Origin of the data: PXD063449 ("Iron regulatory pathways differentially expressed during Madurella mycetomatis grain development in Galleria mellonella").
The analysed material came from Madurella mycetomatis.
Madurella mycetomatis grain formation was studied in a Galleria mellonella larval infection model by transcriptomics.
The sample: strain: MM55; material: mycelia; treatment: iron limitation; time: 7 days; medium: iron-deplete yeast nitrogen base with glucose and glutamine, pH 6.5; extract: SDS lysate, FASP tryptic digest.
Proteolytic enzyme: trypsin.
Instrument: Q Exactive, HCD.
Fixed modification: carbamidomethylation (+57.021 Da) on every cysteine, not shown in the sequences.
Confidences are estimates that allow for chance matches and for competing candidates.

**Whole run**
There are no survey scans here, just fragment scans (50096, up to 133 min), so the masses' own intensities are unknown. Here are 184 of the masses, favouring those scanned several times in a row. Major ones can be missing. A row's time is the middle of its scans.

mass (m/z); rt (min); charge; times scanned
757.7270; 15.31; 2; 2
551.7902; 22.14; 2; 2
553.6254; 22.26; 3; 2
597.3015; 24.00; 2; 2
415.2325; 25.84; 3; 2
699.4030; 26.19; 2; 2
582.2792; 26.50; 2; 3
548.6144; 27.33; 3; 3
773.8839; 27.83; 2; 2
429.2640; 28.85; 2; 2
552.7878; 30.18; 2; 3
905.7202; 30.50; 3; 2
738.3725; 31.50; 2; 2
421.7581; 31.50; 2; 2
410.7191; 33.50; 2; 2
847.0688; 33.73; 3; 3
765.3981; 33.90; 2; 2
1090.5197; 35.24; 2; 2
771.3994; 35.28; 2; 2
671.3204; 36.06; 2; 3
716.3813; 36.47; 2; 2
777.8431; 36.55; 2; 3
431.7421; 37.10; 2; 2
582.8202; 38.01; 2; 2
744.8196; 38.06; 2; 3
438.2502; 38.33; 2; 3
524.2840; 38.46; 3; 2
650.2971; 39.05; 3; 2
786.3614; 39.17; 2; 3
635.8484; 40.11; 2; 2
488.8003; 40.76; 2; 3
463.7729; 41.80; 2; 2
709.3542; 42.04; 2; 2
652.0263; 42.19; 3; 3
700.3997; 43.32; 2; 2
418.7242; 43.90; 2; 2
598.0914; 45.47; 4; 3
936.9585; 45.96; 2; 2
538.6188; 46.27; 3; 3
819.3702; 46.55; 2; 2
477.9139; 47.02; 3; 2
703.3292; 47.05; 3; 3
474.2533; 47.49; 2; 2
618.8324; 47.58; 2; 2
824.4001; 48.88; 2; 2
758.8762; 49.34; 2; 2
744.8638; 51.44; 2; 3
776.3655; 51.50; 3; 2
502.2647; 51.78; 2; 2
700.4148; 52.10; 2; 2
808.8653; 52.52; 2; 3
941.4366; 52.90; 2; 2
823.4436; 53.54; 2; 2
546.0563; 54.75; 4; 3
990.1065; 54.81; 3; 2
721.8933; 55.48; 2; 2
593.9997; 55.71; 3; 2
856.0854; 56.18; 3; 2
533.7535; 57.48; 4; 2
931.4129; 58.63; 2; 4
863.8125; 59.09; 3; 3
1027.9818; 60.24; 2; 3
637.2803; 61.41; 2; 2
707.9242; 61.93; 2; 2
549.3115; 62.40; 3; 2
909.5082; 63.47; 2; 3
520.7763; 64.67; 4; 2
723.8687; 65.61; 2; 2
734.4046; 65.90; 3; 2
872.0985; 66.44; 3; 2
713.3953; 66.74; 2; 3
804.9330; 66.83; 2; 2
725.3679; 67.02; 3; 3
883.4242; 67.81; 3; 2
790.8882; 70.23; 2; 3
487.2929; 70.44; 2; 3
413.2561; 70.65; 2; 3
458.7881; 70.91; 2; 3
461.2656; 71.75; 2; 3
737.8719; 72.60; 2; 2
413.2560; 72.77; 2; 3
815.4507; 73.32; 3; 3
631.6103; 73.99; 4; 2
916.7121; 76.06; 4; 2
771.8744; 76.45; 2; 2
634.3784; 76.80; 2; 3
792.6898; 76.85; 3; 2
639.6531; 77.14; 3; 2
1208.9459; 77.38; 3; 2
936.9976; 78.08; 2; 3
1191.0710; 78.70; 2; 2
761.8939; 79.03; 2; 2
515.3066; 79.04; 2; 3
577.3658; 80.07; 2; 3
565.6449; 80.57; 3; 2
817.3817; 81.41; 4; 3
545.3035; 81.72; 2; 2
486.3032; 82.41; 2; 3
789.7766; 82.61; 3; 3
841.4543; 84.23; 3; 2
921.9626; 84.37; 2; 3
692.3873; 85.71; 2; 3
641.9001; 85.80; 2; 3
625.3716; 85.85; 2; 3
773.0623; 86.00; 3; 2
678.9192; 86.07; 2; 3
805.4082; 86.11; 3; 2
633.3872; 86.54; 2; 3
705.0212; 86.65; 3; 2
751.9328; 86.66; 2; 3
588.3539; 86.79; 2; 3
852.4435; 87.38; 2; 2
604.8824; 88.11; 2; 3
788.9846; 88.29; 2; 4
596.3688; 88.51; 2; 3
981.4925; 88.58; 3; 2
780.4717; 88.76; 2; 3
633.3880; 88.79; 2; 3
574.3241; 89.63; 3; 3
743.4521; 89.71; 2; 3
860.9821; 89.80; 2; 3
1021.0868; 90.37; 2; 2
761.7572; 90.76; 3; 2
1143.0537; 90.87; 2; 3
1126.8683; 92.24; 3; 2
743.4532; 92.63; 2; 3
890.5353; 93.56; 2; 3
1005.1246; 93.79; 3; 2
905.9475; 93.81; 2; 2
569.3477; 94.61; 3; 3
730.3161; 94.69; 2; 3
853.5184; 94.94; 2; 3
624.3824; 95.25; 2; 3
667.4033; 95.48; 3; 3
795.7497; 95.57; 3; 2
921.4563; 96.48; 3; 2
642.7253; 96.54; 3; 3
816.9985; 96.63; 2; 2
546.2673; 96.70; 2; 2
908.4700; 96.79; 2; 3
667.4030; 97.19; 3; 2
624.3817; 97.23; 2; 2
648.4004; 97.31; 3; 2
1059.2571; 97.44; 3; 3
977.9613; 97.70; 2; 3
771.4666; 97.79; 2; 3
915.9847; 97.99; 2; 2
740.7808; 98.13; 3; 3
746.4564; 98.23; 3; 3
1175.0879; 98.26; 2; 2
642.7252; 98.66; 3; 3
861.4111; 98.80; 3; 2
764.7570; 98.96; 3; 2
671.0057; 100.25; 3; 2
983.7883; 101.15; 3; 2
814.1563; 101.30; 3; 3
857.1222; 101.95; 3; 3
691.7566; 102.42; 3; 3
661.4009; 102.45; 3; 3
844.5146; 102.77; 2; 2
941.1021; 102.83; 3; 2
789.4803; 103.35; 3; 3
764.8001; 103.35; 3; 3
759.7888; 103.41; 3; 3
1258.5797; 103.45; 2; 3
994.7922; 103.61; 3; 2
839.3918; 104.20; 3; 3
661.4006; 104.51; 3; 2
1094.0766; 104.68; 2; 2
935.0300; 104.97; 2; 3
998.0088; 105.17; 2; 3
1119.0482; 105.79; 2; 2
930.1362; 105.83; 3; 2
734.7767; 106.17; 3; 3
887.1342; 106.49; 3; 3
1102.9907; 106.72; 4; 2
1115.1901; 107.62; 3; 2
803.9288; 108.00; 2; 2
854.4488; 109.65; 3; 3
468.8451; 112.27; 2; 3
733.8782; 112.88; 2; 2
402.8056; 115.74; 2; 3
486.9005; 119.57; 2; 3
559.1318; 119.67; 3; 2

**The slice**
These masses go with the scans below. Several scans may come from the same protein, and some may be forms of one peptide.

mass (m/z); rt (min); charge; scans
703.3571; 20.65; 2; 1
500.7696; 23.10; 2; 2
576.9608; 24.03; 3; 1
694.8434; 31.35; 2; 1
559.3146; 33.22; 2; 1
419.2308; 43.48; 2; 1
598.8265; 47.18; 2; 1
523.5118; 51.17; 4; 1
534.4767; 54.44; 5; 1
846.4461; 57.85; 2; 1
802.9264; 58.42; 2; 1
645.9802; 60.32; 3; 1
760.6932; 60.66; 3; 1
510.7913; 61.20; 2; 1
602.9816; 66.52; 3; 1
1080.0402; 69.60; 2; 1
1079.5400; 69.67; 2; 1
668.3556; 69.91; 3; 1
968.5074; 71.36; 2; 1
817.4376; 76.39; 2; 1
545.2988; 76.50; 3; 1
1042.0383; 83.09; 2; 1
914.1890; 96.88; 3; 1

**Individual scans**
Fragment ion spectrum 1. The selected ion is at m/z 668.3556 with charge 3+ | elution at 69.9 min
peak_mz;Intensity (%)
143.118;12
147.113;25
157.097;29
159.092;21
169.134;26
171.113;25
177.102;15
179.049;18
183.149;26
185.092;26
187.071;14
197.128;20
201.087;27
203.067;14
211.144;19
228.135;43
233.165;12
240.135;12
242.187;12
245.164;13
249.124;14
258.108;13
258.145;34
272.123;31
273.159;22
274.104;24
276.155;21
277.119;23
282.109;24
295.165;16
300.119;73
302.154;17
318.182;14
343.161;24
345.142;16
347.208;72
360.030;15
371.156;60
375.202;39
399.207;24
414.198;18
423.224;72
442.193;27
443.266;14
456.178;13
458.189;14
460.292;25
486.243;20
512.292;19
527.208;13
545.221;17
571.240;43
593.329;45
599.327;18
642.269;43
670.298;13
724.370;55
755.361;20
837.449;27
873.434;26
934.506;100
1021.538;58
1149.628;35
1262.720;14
Assignments: y1 = 147.11; a2 = 169.13; b2 = 197.13; int. DAA = 258.11; y2-H2O = 258.15; int. AAE = 272.12; int. SDA = 274.10; y2 = 276.16; int. PSD-H2O = 282.11; int. PSD = 300.12; int. LMG = 302.15; int. GIF = 318.18; int. AAEA = 343.16; int. SDAA = 345.14; int. PSDA = 371.16; int. PLMG = 399.21; y3 = 423.22; int. PSDAA = 442.19; int. PLMGI = 512.29; y5 = 593.33; b7 = 670.30; y6 = 724.37; y7 = 837.45; y8 = 934.51; y9 = 1021.54; y10 = 1149.63; y11 = 1262.72
Peptide matches:
1) VPSDAAEALKSPLMGIFEK (confidence 0.99)

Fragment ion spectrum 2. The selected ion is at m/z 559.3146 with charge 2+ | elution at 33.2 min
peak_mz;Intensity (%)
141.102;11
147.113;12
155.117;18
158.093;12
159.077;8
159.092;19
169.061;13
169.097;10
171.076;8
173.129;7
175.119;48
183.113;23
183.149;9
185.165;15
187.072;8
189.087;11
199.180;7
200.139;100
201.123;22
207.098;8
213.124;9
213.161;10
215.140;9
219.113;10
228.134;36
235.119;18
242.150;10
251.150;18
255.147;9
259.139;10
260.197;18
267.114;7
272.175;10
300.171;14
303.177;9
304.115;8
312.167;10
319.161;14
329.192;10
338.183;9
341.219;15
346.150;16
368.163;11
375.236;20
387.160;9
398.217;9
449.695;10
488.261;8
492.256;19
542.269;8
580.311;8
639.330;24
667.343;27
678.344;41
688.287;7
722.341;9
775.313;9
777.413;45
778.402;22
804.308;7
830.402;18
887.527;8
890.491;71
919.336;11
Assignments: y1-NH3 = 158.09; y1 = 175.12; a2 = 200.14; b2 = 228.13; y2-NH3 = 259.14; int. STD = 304.12; b3 = 341.22; y3 = 375.24; y6 = 678.34; y7 = 777.41; y8 = 890.49
Peptide matches:
1) NILVSTDVTR (confidence 0.99)

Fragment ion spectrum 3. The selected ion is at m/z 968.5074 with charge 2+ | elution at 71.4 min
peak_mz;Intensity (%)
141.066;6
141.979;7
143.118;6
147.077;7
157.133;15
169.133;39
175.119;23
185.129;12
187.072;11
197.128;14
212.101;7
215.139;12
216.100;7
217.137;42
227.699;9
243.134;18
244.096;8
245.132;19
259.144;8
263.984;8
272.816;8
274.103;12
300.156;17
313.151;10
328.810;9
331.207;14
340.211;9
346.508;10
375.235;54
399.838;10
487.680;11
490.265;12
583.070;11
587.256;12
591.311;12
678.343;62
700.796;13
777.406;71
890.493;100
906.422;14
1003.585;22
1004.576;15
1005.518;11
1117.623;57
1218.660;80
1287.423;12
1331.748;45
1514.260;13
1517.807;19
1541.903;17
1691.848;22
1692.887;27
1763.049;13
Against scan 2, the neutral mass is about 818.39 Da heavier. Recurring here: that scan's y1, y3, y6, y7 and y8.
Assignments: y1 = 175.12; int. GE = 187.07; int. LT-H2O = 197.13; int. LT = 215.14; int. TN = 216.10; a2 = 217.14; int. EL = 243.13; b2 = 245.13; y2-NH3 = 259.14; int. SGE = 274.10; int. GEL = 300.16; y3 = 375.24; y4 = 490.27; b6-H2O = 587.26; y5 = 591.31; y6 = 678.34; y7 = 777.41; y8 = 890.49; y9 = 1003.59; y10 = 1117.62; y11 = 1218.66; y12 = 1331.75; y14 = 1517.81
Peptide matches:
1) LMSSGELTNILVSTDVTR (confidence 0.99)

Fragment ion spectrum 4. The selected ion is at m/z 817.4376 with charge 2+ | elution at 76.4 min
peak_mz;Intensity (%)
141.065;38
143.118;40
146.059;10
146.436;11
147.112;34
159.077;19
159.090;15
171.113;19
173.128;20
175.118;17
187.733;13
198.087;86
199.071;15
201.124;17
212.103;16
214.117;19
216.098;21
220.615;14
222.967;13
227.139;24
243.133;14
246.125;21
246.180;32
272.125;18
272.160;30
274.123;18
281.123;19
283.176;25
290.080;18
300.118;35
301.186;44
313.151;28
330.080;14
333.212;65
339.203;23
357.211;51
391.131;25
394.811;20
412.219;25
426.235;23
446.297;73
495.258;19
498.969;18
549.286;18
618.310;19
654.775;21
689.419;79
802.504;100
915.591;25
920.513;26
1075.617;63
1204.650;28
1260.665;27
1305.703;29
Assignments: b2-H2O = 141.07; int. GL-CO = 143.12; y1 = 147.11; b2 = 159.08; int. GL = 171.11; int. LS-CO = 173.13; b3-H2O = 198.09; int. LS = 201.12; b3 = 216.10; int. CI-CO = 246.13; y2 = 246.18; int. TGL = 272.16; int. CI = 274.12; int. EC = 290.08; y3 = 333.21; int. LSGV = 357.21; int. TEC = 391.13; b5-H2O = 412.22; y4 = 446.30; y7 = 689.42; y8 = 802.50; y9 = 915.59; y10 = 1075.62; y11 = 1204.65; y12 = 1305.70
Peptide matches:
1) GTGLTECILSGVLSVK (confidence 0.90)

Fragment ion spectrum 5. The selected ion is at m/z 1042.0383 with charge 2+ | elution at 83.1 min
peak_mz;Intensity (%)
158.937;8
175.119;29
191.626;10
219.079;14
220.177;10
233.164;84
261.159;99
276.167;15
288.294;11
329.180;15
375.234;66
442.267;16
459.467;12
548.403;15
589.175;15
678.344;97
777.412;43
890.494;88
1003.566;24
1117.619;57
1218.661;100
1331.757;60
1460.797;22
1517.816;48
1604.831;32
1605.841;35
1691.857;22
Against scan 3, this peptide measures about 147.06 Da heavier. Recurring here: scan 3's y6, y7, y8, y9, y10, y11, y12 and y14.
Assignments: y1 = 175.12; int. MS = 219.08; a2 = 233.16; b2 = 261.16; y2 = 276.17; int. LTN = 329.18; y3 = 375.23; int. LTNI = 442.27; y6 = 678.34; y7 = 777.41; y8 = 890.49; y9 = 1003.57; y10 = 1117.62; y11 = 1218.66; y12 = 1331.76; y13 = 1460.80; y14 = 1517.82; y15 = 1604.83; y15 iso1 = 1605.84; y16 = 1691.86
Peptide matches:
1) FLMSSGELTNILVSTDVTR (confidence 0.99)

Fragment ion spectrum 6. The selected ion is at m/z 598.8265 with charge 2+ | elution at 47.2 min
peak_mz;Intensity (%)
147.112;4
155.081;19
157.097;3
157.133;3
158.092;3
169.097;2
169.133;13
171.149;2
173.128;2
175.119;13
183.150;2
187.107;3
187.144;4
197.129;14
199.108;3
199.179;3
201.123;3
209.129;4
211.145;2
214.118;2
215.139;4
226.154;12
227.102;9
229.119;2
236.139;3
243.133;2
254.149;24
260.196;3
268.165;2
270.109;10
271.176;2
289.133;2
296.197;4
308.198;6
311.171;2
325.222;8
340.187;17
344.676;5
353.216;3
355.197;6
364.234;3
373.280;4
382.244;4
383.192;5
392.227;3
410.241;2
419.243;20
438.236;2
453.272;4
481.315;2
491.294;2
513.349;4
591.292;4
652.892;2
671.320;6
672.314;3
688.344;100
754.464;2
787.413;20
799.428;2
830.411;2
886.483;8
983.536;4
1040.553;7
Assignments: int. GP = 155.08; b2 = 157.10; y1-NH3 = 158.09; int. PV-CO = 169.13; y1 = 175.12; int. PV = 197.13; int. DI-CO = 201.12; b3 = 214.12; int. DI = 229.12; int. VGP = 254.15; int. PGD = 270.11; y2-NH3 = 289.13; int. PVV = 296.20; b4 = 311.17; y6++ = 344.68; int. VGPV = 353.22; a5 = 382.24; int. PGDI = 383.19; b5-H2O = 392.23; b5 = 410.24; y3 = 419.24; b6-H2O = 491.29; y5 = 591.29; y6-NH3 = 671.32; y6 = 688.34; y7 = 787.41; y8 = 886.48; y9 = 983.54; y10 = 1040.55
Peptide matches:
1) GVGPVVPGDIMR (confidence 0.99)

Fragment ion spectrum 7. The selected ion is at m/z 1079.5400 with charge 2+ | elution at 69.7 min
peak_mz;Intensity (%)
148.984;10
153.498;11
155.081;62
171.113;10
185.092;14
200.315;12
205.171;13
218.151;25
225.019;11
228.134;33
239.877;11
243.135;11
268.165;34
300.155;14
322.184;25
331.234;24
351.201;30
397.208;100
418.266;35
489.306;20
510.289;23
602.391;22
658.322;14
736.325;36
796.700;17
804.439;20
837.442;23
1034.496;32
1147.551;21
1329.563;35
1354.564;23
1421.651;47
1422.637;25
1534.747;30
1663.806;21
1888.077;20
Assignments: y2 = 218.15; b2 = 228.13; int. PGI = 268.17; int. GIE = 300.16; y3 = 331.23; int. PGIE = 397.21; y4 = 418.27; y5 = 489.31; int. PGIEI = 510.29; y6 = 602.39; y8 = 804.44; y10 = 1034.50; y13 = 1421.65; y14 = 1534.75; y15 = 1663.81
Peptide matches:
1) VQPGIEICNLDDSDLASLAK (confidence 0.99)

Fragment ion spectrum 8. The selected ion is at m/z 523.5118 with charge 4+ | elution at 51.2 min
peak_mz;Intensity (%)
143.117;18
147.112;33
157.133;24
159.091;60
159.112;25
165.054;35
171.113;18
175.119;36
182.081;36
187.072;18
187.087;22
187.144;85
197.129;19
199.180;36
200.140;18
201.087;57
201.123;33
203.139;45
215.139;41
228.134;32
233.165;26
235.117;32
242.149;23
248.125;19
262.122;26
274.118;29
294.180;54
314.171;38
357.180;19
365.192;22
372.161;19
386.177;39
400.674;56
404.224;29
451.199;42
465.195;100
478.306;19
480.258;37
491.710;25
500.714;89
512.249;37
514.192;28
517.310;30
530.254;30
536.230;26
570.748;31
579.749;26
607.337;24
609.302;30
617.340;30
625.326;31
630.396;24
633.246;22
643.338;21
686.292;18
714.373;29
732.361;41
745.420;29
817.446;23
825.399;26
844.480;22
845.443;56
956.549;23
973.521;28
Assignments: y1 = 147.11; b4++ = 262.12; y2 = 294.18; int. LEA = 314.17; b6++ = 372.16; b3 = 386.18; b7++ = 400.67; b8++ = 465.20; y4 = 478.31; b9-H2O++ = 491.71; b9++ = 500.71; b10++ = 536.23; b11-H2O++ = 570.75; b11++ = 579.75; b5 = 686.29; y7-NH3 = 817.45
Peptide matches:
1) RNDHYGGEAASVNLEALFK (confidence 0.99)

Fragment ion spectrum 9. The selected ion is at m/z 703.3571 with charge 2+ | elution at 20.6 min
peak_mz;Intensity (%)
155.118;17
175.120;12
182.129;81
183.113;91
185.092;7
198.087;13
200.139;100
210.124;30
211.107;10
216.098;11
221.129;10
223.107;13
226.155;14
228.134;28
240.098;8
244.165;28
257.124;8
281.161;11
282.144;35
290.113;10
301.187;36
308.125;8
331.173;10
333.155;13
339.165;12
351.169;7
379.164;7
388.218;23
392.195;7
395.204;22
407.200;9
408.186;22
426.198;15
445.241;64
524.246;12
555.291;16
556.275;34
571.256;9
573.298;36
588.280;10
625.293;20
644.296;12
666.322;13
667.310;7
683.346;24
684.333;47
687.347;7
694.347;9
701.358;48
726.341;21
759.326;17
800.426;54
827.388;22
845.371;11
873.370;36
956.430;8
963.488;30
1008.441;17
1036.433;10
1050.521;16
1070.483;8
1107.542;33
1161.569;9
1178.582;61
Assignments: int. AGS-H2O = 198.09; a2 = 200.14; b2-H2O = 210.12; b2-NH3 = 211.11; int. AGS = 216.10; y2-H2O = 226.16; b2 = 228.13; y2 = 244.17; int. QQ = 257.12; b3-H2O = 281.16; b3-NH3 = 282.14; int. GSY-H2O = 290.11; y3 = 301.19; int. GSY = 308.13; b4-NH3 = 339.17; int. AGSY = 379.16; y4 = 388.22; b5-NH3 = 426.20; y5 = 445.24; y6-H2O = 555.29; y6-NH3 = 556.28; y6 = 573.30; b6-H2O = 588.28; y7-H2O = 683.35; y7-NH3 = 684.33; b7-H2O = 687.35; precursor-H2O++ = 694.35; y7 = 701.36; y8 = 800.43; y9 = 963.49; y10 = 1050.52; y11 = 1107.54; y12 = 1178.58
Peptide matches:
1) QVAGSYVQQGSGPK (confidence 0.99)

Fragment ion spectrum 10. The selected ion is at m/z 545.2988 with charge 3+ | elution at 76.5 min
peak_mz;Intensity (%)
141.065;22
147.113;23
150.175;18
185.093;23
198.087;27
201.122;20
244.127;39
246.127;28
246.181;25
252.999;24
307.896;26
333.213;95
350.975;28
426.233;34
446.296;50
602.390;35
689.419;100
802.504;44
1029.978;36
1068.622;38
Same neutral mass as scan 4, in a different charge state and at about the same time. Recurring here: scan 4's y1, y2, y3, y4, y7 and y8.
Assignments: b2-H2O = 141.07; y1 = 147.11; b3-H2O = 198.09; int. LS = 201.12; int. SGV = 244.13; y2 = 246.18; y3 = 333.21; y4 = 446.30; y6 = 602.39; y7 = 689.42; y8 = 802.50
Peptide matches:
1) GTGLTECILSGVLSVK (confidence 0.90)

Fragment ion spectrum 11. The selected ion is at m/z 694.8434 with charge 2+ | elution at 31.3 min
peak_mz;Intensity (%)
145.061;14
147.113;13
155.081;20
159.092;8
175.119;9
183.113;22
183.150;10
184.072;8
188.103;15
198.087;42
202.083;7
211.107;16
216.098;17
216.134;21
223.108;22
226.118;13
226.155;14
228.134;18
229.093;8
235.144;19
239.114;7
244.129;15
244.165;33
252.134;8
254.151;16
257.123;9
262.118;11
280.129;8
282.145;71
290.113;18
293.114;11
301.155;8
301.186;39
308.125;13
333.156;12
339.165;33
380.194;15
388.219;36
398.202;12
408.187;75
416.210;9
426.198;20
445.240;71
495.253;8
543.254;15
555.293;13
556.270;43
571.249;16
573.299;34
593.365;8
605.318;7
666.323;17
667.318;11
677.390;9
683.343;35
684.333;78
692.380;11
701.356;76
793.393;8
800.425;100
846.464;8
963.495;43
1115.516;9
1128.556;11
Compared with scan 9, this peptide measures about 17.03 Da lighter. The peaks in common include scan 9's y2, y3, y4, y5, y6, y7, y8 and y9. Shifted by that mass: scan 9's b2 to 211.11.
Assignments: int. GS = 145.06; y1 = 147.11; int. GP = 155.08; a2 = 183.11; int. GSG-H2O = 184.07; int. AGS-H2O = 198.09; int. GSG = 202.08; b2 = 211.11; int. AGS = 216.10; y2-H2O = 226.16; int. VQ = 228.13; y2 = 244.17; a3 = 254.15; int. QQ = 257.12; b3 = 282.15; int. GSY-H2O = 290.11; y3 = 301.19; int. GSY = 308.13; b4 = 339.17; y4 = 388.22; a5 = 398.20; b5-H2O = 408.19; b5 = 426.20; y5 = 445.24; y6-H2O = 555.29; y6-NH3 = 556.27; b6-H2O = 571.25; y6 = 573.30; y7-H2O = 683.34; y7-NH3 = 684.33; y7 = 701.36; y8 = 800.43; y9 = 963.50
Peptide matches:
1) [-17.0265]-QVAGSYVQQGSGPK (confidence 0.99)

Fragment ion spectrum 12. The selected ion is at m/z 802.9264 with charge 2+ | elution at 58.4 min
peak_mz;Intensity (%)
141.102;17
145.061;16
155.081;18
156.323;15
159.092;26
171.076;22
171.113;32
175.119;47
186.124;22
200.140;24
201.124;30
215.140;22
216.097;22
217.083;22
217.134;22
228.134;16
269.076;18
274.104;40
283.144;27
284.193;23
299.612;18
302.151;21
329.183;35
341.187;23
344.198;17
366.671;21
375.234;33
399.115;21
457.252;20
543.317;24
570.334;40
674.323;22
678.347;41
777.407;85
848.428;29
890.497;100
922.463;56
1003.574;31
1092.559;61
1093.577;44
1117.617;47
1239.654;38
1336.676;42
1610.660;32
Relative to scan 3, the neutral mass is about 331.16 Da lighter. Shared peaks include that scan's y1, y3, y6, y7, y8, y9 and y10.
Assignments: b2 = 145.06; y1 = 175.12; b3 = 274.10; int. LTN = 329.18; y3 = 375.23; y6 = 678.35; y7 = 777.41; y8 = 890.50; y9 = 1003.57; y10 = 1117.62
Peptide matches:
1) SGELTNILVSTDVTR (confidence 0.99)

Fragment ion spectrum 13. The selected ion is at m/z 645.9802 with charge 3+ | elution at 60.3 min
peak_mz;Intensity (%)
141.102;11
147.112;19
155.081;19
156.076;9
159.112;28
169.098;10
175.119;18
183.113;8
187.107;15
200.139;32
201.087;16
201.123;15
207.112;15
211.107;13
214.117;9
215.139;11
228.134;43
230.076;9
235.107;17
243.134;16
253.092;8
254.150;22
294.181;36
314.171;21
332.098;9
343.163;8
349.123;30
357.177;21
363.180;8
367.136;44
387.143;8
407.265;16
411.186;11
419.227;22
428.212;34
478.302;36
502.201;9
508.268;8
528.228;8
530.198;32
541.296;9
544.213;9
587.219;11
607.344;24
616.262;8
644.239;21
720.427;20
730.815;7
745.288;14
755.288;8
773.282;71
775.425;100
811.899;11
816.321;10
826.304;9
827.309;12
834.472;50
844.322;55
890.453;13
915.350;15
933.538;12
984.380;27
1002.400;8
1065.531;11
Assignments: y1 = 147.11; int. SV-CO = 159.11; int. SV-H2O = 169.10; int. SV = 187.11; int. NL-CO = 200.14; int. EA = 201.09; int. VN = 214.12; int. LE-CO = 215.14; int. NL = 228.13; b2 = 230.08; int. LE = 243.13; int. DH = 253.09; y2 = 294.18; int. LEA = 314.17; b3-H2O = 349.12; int. NLE = 357.18; b3 = 367.14; b7++ = 387.14; y3 = 407.27; int. NLEA = 428.21; y4 = 478.30; a4 = 502.20; b4 = 530.20; b5 = 587.22; y5 = 607.34; b6 = 644.24; y6 = 720.43; a7 = 745.29; b7 = 773.28; a8 = 816.32; b8-H2O = 826.30; b8-H2O iso1 = 827.31; y7 = 834.47; b8 = 844.32; b9 = 915.35; y8 = 933.54; b10-H2O = 984.38; b10 = 1002.40
Peptide matches:
1) NDHYGGEAASVNLEALFK isolated at M+1 (confidence 0.99)

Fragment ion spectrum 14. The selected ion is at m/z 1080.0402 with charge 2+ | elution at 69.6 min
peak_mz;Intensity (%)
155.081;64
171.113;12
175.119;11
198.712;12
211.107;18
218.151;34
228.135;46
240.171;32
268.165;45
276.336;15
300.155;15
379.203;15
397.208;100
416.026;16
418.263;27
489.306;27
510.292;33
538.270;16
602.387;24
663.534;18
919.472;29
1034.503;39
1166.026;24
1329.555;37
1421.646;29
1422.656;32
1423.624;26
Assignments: b2-NH3 = 211.11; y2 = 218.15; b2 = 228.14; int. PGI = 268.17; int. GIE = 300.16; int. PGIE = 397.21; y4 = 418.26; y5 = 489.31; int. PGIEI = 510.29; y6 = 602.39; y9 = 919.47; y10 = 1034.50; y13 = 1421.65; y13 iso1 = 1422.66
Peptide matches:
1) VQPGIEICNLDDSDLASLAK isolated at M+1 (confidence 0.90)

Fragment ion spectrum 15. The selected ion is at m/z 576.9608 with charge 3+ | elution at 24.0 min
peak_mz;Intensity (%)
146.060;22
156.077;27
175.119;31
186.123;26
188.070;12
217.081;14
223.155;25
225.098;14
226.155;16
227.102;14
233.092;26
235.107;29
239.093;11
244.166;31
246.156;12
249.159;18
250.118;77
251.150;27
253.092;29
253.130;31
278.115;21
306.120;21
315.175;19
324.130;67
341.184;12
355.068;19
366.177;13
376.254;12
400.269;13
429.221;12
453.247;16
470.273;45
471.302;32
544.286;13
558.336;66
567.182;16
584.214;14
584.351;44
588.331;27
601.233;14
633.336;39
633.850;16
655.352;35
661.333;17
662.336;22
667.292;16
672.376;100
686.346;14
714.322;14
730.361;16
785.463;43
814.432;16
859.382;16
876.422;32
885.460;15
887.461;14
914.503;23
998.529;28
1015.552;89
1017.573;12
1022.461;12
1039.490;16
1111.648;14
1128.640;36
Assignments: y2-H2O = 226.16; y2 = 244.17; a2 = 250.12; b2 = 278.12; int. SAR = 315.18; int. ADH = 324.13; int. DHI = 366.18; y3 = 400.27; int. NSAR = 429.22; y4 = 471.30; y5 = 558.34; b5-NH3 = 584.21; b5 = 601.23; y6-NH3 = 655.35; y6 = 672.38; b6 = 714.32; y7 = 785.46; y8 = 914.50; y9-NH3 = 998.53; y9 = 1015.55; b9-H2O = 1039.49; y10 = 1128.64
Peptide matches:
1) NYADHITELNSARPK (confidence 0.99)

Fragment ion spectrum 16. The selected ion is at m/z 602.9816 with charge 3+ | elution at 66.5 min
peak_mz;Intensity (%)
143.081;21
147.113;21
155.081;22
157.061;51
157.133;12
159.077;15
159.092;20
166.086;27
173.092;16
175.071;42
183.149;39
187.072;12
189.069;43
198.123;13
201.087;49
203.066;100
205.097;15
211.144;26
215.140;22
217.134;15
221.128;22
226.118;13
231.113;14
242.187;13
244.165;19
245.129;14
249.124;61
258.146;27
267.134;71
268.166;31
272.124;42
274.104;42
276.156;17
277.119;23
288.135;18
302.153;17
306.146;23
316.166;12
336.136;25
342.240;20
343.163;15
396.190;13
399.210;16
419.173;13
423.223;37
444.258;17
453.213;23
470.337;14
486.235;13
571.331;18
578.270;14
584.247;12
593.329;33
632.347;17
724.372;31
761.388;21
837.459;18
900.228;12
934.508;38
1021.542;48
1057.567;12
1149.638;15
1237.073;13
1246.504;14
Relative to scan 1, the neutral mass is about 196.12 Da lighter. The peaks in common include scan 1's y2, y3, y5, y6, y7, y8, y9 and y10.
Assignments: y1 = 147.11; a2 = 175.07; b2 = 203.07; y2-H2O = 258.15; int. AAE = 272.12; b3 = 274.10; y2 = 276.16; int. LMG = 302.15; int. AAEA = 343.16; int. PLMG = 399.21; y3 = 423.22; y5 = 593.33; y6 = 724.37; y7 = 837.46; y8 = 934.51; y9 = 1021.54; y10 = 1149.64
Peptide matches:
1) SDAAEALKSPLMGIFEK (confidence 0.99)

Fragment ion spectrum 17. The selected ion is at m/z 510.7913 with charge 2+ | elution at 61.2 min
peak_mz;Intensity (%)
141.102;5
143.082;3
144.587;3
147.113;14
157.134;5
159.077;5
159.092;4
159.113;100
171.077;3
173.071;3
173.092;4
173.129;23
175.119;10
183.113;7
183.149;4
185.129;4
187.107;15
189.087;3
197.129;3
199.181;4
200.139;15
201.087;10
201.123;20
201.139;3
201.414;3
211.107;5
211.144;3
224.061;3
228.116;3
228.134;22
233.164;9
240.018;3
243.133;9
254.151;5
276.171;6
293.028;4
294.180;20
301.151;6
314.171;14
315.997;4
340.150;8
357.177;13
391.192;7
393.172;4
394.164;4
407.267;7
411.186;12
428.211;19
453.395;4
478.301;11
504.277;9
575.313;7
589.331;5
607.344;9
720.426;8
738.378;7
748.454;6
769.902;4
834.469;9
Relative to scan 8, the neutral mass is about 1070.45 Da lighter. The peaks in common include scan 8's y1, y2 and y4.
Assignments: y1 = 147.11; a2 = 159.11; b2 = 187.11; y2-H2O = 276.17; y2 = 294.18; b3 = 301.15; int. LEA = 314.17; int. NLE = 357.18; y3 = 407.27; int. NLEA = 428.21; y4 = 478.30; y5-H2O = 589.33; y5 = 607.34; y6 = 720.43; y7 = 834.47
Peptide matches:
1) SVNLEALFK (confidence 0.99)

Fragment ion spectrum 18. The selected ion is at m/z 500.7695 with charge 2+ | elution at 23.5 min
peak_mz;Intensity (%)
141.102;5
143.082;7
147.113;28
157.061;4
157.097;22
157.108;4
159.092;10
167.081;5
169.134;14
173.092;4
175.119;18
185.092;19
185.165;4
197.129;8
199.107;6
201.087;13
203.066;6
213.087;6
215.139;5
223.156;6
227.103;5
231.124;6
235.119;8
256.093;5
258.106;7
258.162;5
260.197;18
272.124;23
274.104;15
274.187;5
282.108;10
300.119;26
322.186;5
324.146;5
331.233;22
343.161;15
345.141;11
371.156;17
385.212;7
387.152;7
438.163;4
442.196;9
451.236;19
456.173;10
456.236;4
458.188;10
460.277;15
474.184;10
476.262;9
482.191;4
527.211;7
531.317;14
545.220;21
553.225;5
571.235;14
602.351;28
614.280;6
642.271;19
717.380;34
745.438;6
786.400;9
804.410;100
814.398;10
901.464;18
Against scan 1, the neutral mass is about 1002.52 Da lighter. Recurring here: that scan's b2 and y1. Shifted by that mass: that scan's y11 to 260.20 (y2 here).
Assignments: int. AA = 143.08; y1 = 147.11; int. PS-CO = 157.10; int. PS-H2O = 167.08; a2 = 169.13; int. AE-CO = 173.09; int. PS = 185.09; b2 = 197.13; int. AE = 201.09; int. SD = 203.07; int. SDA-H2O = 256.09; y2 = 260.20; int. AAE = 272.12; int. SDA = 274.10; int. PSD-H2O = 282.11; int. PSD = 300.12; y3 = 331.23; int. AAEA = 343.16; int. SDAA = 345.14; int. PSDA = 371.16; int. DAAE = 387.15; int. PSDAA = 442.20; y9++ = 451.24; y4 = 460.28; y5 = 531.32; int. PSDAAE = 571.24; y6 = 602.35; y7 = 717.38; y8-H2O = 786.40; y8 = 804.41; y9 = 901.46
Peptide matches:
1) VPSDAAEALK (confidence 0.99)

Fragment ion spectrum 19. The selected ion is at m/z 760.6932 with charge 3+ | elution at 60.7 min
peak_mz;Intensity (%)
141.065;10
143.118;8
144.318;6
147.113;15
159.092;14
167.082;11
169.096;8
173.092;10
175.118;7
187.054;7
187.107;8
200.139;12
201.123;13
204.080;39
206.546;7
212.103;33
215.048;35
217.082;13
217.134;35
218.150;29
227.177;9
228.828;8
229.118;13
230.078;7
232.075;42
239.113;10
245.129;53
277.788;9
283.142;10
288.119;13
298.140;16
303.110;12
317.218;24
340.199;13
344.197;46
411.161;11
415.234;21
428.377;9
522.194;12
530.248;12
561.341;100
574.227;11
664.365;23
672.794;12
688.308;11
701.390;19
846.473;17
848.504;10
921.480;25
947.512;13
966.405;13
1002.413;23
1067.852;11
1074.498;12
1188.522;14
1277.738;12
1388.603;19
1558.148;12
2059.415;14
Assignments: y1 = 147.11; y2-H2O = 200.14; y2-NH3 = 201.12; a2 = 204.08; y2 = 218.15; b2 = 232.08; int. TGE = 288.12; b3 = 303.11; y3 = 317.22; int. VPF = 344.20; int. N[+0.9840]GTH = 411.16; int. PFVA = 415.23; y5 = 561.34; y8 = 846.47; y9 = 947.51
Peptide matches:
1) ACAEN[+0.9840]GTHYLDVTGEVPFVAK isolated at M+1 (confidence 0.90)

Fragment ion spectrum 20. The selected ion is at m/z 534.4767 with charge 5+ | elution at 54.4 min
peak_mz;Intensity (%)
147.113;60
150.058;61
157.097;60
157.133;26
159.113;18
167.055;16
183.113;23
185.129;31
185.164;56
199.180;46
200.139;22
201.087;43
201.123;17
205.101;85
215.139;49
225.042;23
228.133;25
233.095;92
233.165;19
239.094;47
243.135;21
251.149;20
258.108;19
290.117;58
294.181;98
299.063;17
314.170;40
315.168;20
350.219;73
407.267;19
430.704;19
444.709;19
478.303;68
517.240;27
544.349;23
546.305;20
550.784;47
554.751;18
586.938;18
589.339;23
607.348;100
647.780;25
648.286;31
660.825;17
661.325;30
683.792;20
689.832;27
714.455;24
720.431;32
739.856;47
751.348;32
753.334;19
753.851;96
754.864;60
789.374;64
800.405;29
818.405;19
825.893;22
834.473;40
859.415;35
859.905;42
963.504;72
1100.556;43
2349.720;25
Compared with scan 8, this peptide measures about 577.33 Da heavier. Shared peaks include scan 8's y1, y2 and y4. Shifted by that mass, divided by the ion's charge: scan 8's b3 to 963.50 (b8 here), b4++ to 550.78 (b9++ here), b6++ to 660.83 (b11++ here), b8++ to 753.85 (b13++ here), b9++ to 789.37 (b14++ here).
Assignments: y1 = 147.11; int. AL-CO = 157.13; int. AL = 185.13; a2 = 185.16; int. NL-CO = 200.14; int. EA = 201.09; int. LE-CO = 215.14; int. NL = 228.13; int. LE = 243.14; int. LH = 251.15; int. GEA = 258.11; y2 = 294.18; int. LEA = 314.17; b3 = 350.22; y3 = 407.27; y4 = 478.30; y10++ = 546.31; b9++ = 550.78; y5-H2O = 589.34; y5 = 607.35; b11++ = 660.83; y6 = 720.43; b13++ = 753.85; b14++ = 789.37; y7 = 834.47; b16-H2O++ = 859.42; b16-NH3++ = 859.91; b8 = 963.50; b9 = 1100.56
Peptide matches:
1) VLHIDRNDHYGGEAASVNLEALFK (confidence 0.99)

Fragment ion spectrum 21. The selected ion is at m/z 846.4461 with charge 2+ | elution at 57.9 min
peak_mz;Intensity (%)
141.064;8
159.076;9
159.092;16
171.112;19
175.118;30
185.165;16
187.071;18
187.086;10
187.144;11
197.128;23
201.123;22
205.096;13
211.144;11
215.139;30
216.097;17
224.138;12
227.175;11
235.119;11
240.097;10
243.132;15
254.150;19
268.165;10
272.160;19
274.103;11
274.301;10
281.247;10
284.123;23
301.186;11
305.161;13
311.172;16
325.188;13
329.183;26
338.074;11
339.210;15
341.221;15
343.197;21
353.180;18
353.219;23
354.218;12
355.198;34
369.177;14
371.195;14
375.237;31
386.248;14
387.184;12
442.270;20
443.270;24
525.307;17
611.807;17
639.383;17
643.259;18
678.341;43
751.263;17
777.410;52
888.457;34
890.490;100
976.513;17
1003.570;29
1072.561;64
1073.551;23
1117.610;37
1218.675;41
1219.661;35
Against scan 12, the neutral mass is about 87.04 Da heavier. Shared peaks include that scan's y1, y3, y6, y7, y8, y9 and y10.
Assignments: y1 = 175.12; int. SGE = 274.10; int. LTN-H2O = 311.17; int. LTN = 329.18; y3 = 375.24; int. SGEL = 387.18; y6 = 678.34; y7 = 777.41; y8 = 890.49; y9 = 1003.57; y10 = 1117.61; y11 = 1218.68
Peptide matches:
1) SSGELTNILVSTDVTR (confidence 0.99)

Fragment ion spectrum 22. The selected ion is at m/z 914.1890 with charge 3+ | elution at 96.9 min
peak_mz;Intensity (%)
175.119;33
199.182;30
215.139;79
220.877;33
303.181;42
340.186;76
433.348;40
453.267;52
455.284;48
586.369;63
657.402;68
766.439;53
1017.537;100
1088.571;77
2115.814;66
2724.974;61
Assignments: y1 = 175.12; b2 = 215.14; y2 = 303.18; y5 = 586.37; y6 = 657.40; y10 = 1017.54; y11 = 1088.57
Peptide matches:
1) LTGLVSVPSLGLLTTSLAGSTDAAIVQR (confidence 0.90)

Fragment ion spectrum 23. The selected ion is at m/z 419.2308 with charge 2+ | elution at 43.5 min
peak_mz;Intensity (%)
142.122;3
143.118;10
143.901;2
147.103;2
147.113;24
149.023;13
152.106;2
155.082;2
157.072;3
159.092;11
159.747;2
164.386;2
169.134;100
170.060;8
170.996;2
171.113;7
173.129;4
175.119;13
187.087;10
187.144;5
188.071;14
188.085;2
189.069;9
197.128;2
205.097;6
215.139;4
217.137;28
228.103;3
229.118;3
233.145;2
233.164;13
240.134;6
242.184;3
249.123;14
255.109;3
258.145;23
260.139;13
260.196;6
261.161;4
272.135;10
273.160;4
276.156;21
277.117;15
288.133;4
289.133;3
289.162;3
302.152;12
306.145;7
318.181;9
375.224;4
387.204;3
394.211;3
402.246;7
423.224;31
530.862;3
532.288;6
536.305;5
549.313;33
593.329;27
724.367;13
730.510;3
Against scan 16, this peptide measures about 969.48 Da lighter. Shared peaks include scan 16's y1, y2, y3, y5 and y6.
Assignments: y1 = 147.11; a2 = 217.14; y2-H2O = 258.15; y2 = 276.16; b3 = 302.15; int. GIF = 318.18; y3 = 423.22; y4 = 536.31; y5 = 593.33; y6 = 724.37
Peptide matches:
1) LMGIFEK (confidence 0.99)

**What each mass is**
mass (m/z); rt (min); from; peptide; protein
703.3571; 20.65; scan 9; QVAGSYVQQGSGPK; Rab GDP dissociation inhibitor (A0A175VNN4)
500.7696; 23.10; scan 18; VPSDAAEALK; Rab GDP dissociation inhibitor (A0A175VNN4)
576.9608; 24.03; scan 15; NYADHITELNSARPK; Mitochondrial hydrolase FMP41 (A0A175WGN2)
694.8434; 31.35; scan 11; [-17.0265]-QVAGSYVQQGSGPK; Rab GDP dissociation inhibitor (A0A175VNN4)
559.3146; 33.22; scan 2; NILVSTDVTR; Rab GDP dissociation inhibitor (A0A175VNN4)
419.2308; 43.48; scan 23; LMGIFEK; Rab GDP dissociation inhibitor (A0A175VNN4)
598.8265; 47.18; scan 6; GVGPVVPGDIMR; Mitochondrial hydrolase FMP41 (A0A175WGN2)
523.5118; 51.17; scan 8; RNDHYGGEAASVNLEALFK; Rab GDP dissociation inhibitor (A0A175VNN4)
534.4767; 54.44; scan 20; VLHIDRNDHYGGEAASVNLEALFK; Rab GDP dissociation inhibitor (A0A175VNN4)
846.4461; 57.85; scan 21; SSGELTNILVSTDVTR; Rab GDP dissociation inhibitor (A0A175VNN4)
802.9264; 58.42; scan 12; SGELTNILVSTDVTR; Rab GDP dissociation inhibitor (A0A175VNN4)
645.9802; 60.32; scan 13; NDHYGGEAASVNLEALFK isolated at M+1; Rab GDP dissociation inhibitor (A0A175VNN4)
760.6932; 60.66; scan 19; ACAEN[+0.9840]GTHYLDVTGEVPFVAK isolated at M+1; Saccharopine dehydrogenase-like oxidoreductase (A0A175WHN5)
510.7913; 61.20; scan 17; SVNLEALFK; Rab GDP dissociation inhibitor (A0A175VNN4)
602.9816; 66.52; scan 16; SDAAEALKSPLMGIFEK; Rab GDP dissociation inhibitor (A0A175VNN4)
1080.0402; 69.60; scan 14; VQPGIEICNLDDSDLASLAK isolated at M+1; Saccharopine dehydrogenase-like oxidoreductase (A0A175WHN5)
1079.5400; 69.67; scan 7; VQPGIEICNLDDSDLASLAK; Saccharopine dehydrogenase-like oxidoreductase (A0A175WHN5)
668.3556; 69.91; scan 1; VPSDAAEALKSPLMGIFEK; Rab GDP dissociation inhibitor (A0A175VNN4)
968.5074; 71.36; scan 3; LMSSGELTNILVSTDVTR; Rab GDP dissociation inhibitor (A0A175VNN4)
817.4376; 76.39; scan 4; GTGLTECILSGVLSVK; Rab GDP dissociation inhibitor (A0A175VNN4)
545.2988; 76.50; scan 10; GTGLTECILSGVLSVK; Rab GDP dissociation inhibitor (A0A175VNN4)
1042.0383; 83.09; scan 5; FLMSSGELTNILVSTDVTR; Rab GDP dissociation inhibitor (A0A175VNN4)
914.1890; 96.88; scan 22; LTGLVSVPSLGLLTTSLAGSTDAAIVQR; Saccharopine dehydrogenase-like oxidoreductase (A0A175WHN5)

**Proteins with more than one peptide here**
- Scans 1, 2, 3, 4, 5, 8, 9, 10, 11, 12, 13, 16, 17, 18, 20, 21 and 23: 15 peptides of Rab GDP dissociation inhibitor (MMYC01_210451, A0A175VNN4). These scans cover residues 15-30, 34-57, 86-104, 110-123 and 129-147 of its 350 residues.
- Scans 6 and 15: 2 peptides of Mitochondrial hydrolase FMP41 (MMYC01_200924, A0A175WGN2). These scans cover residues 26-40 and 198-209 of its 240 residues.
- Scans 7, 14, 19 and 22: 3 peptides of Saccharopine dehydrogenase-like oxidoreductase (MMYC01_200266, A0A175WHN5). These scans cover residues 64-83, 105-125 and 236-263 of its 424 residues.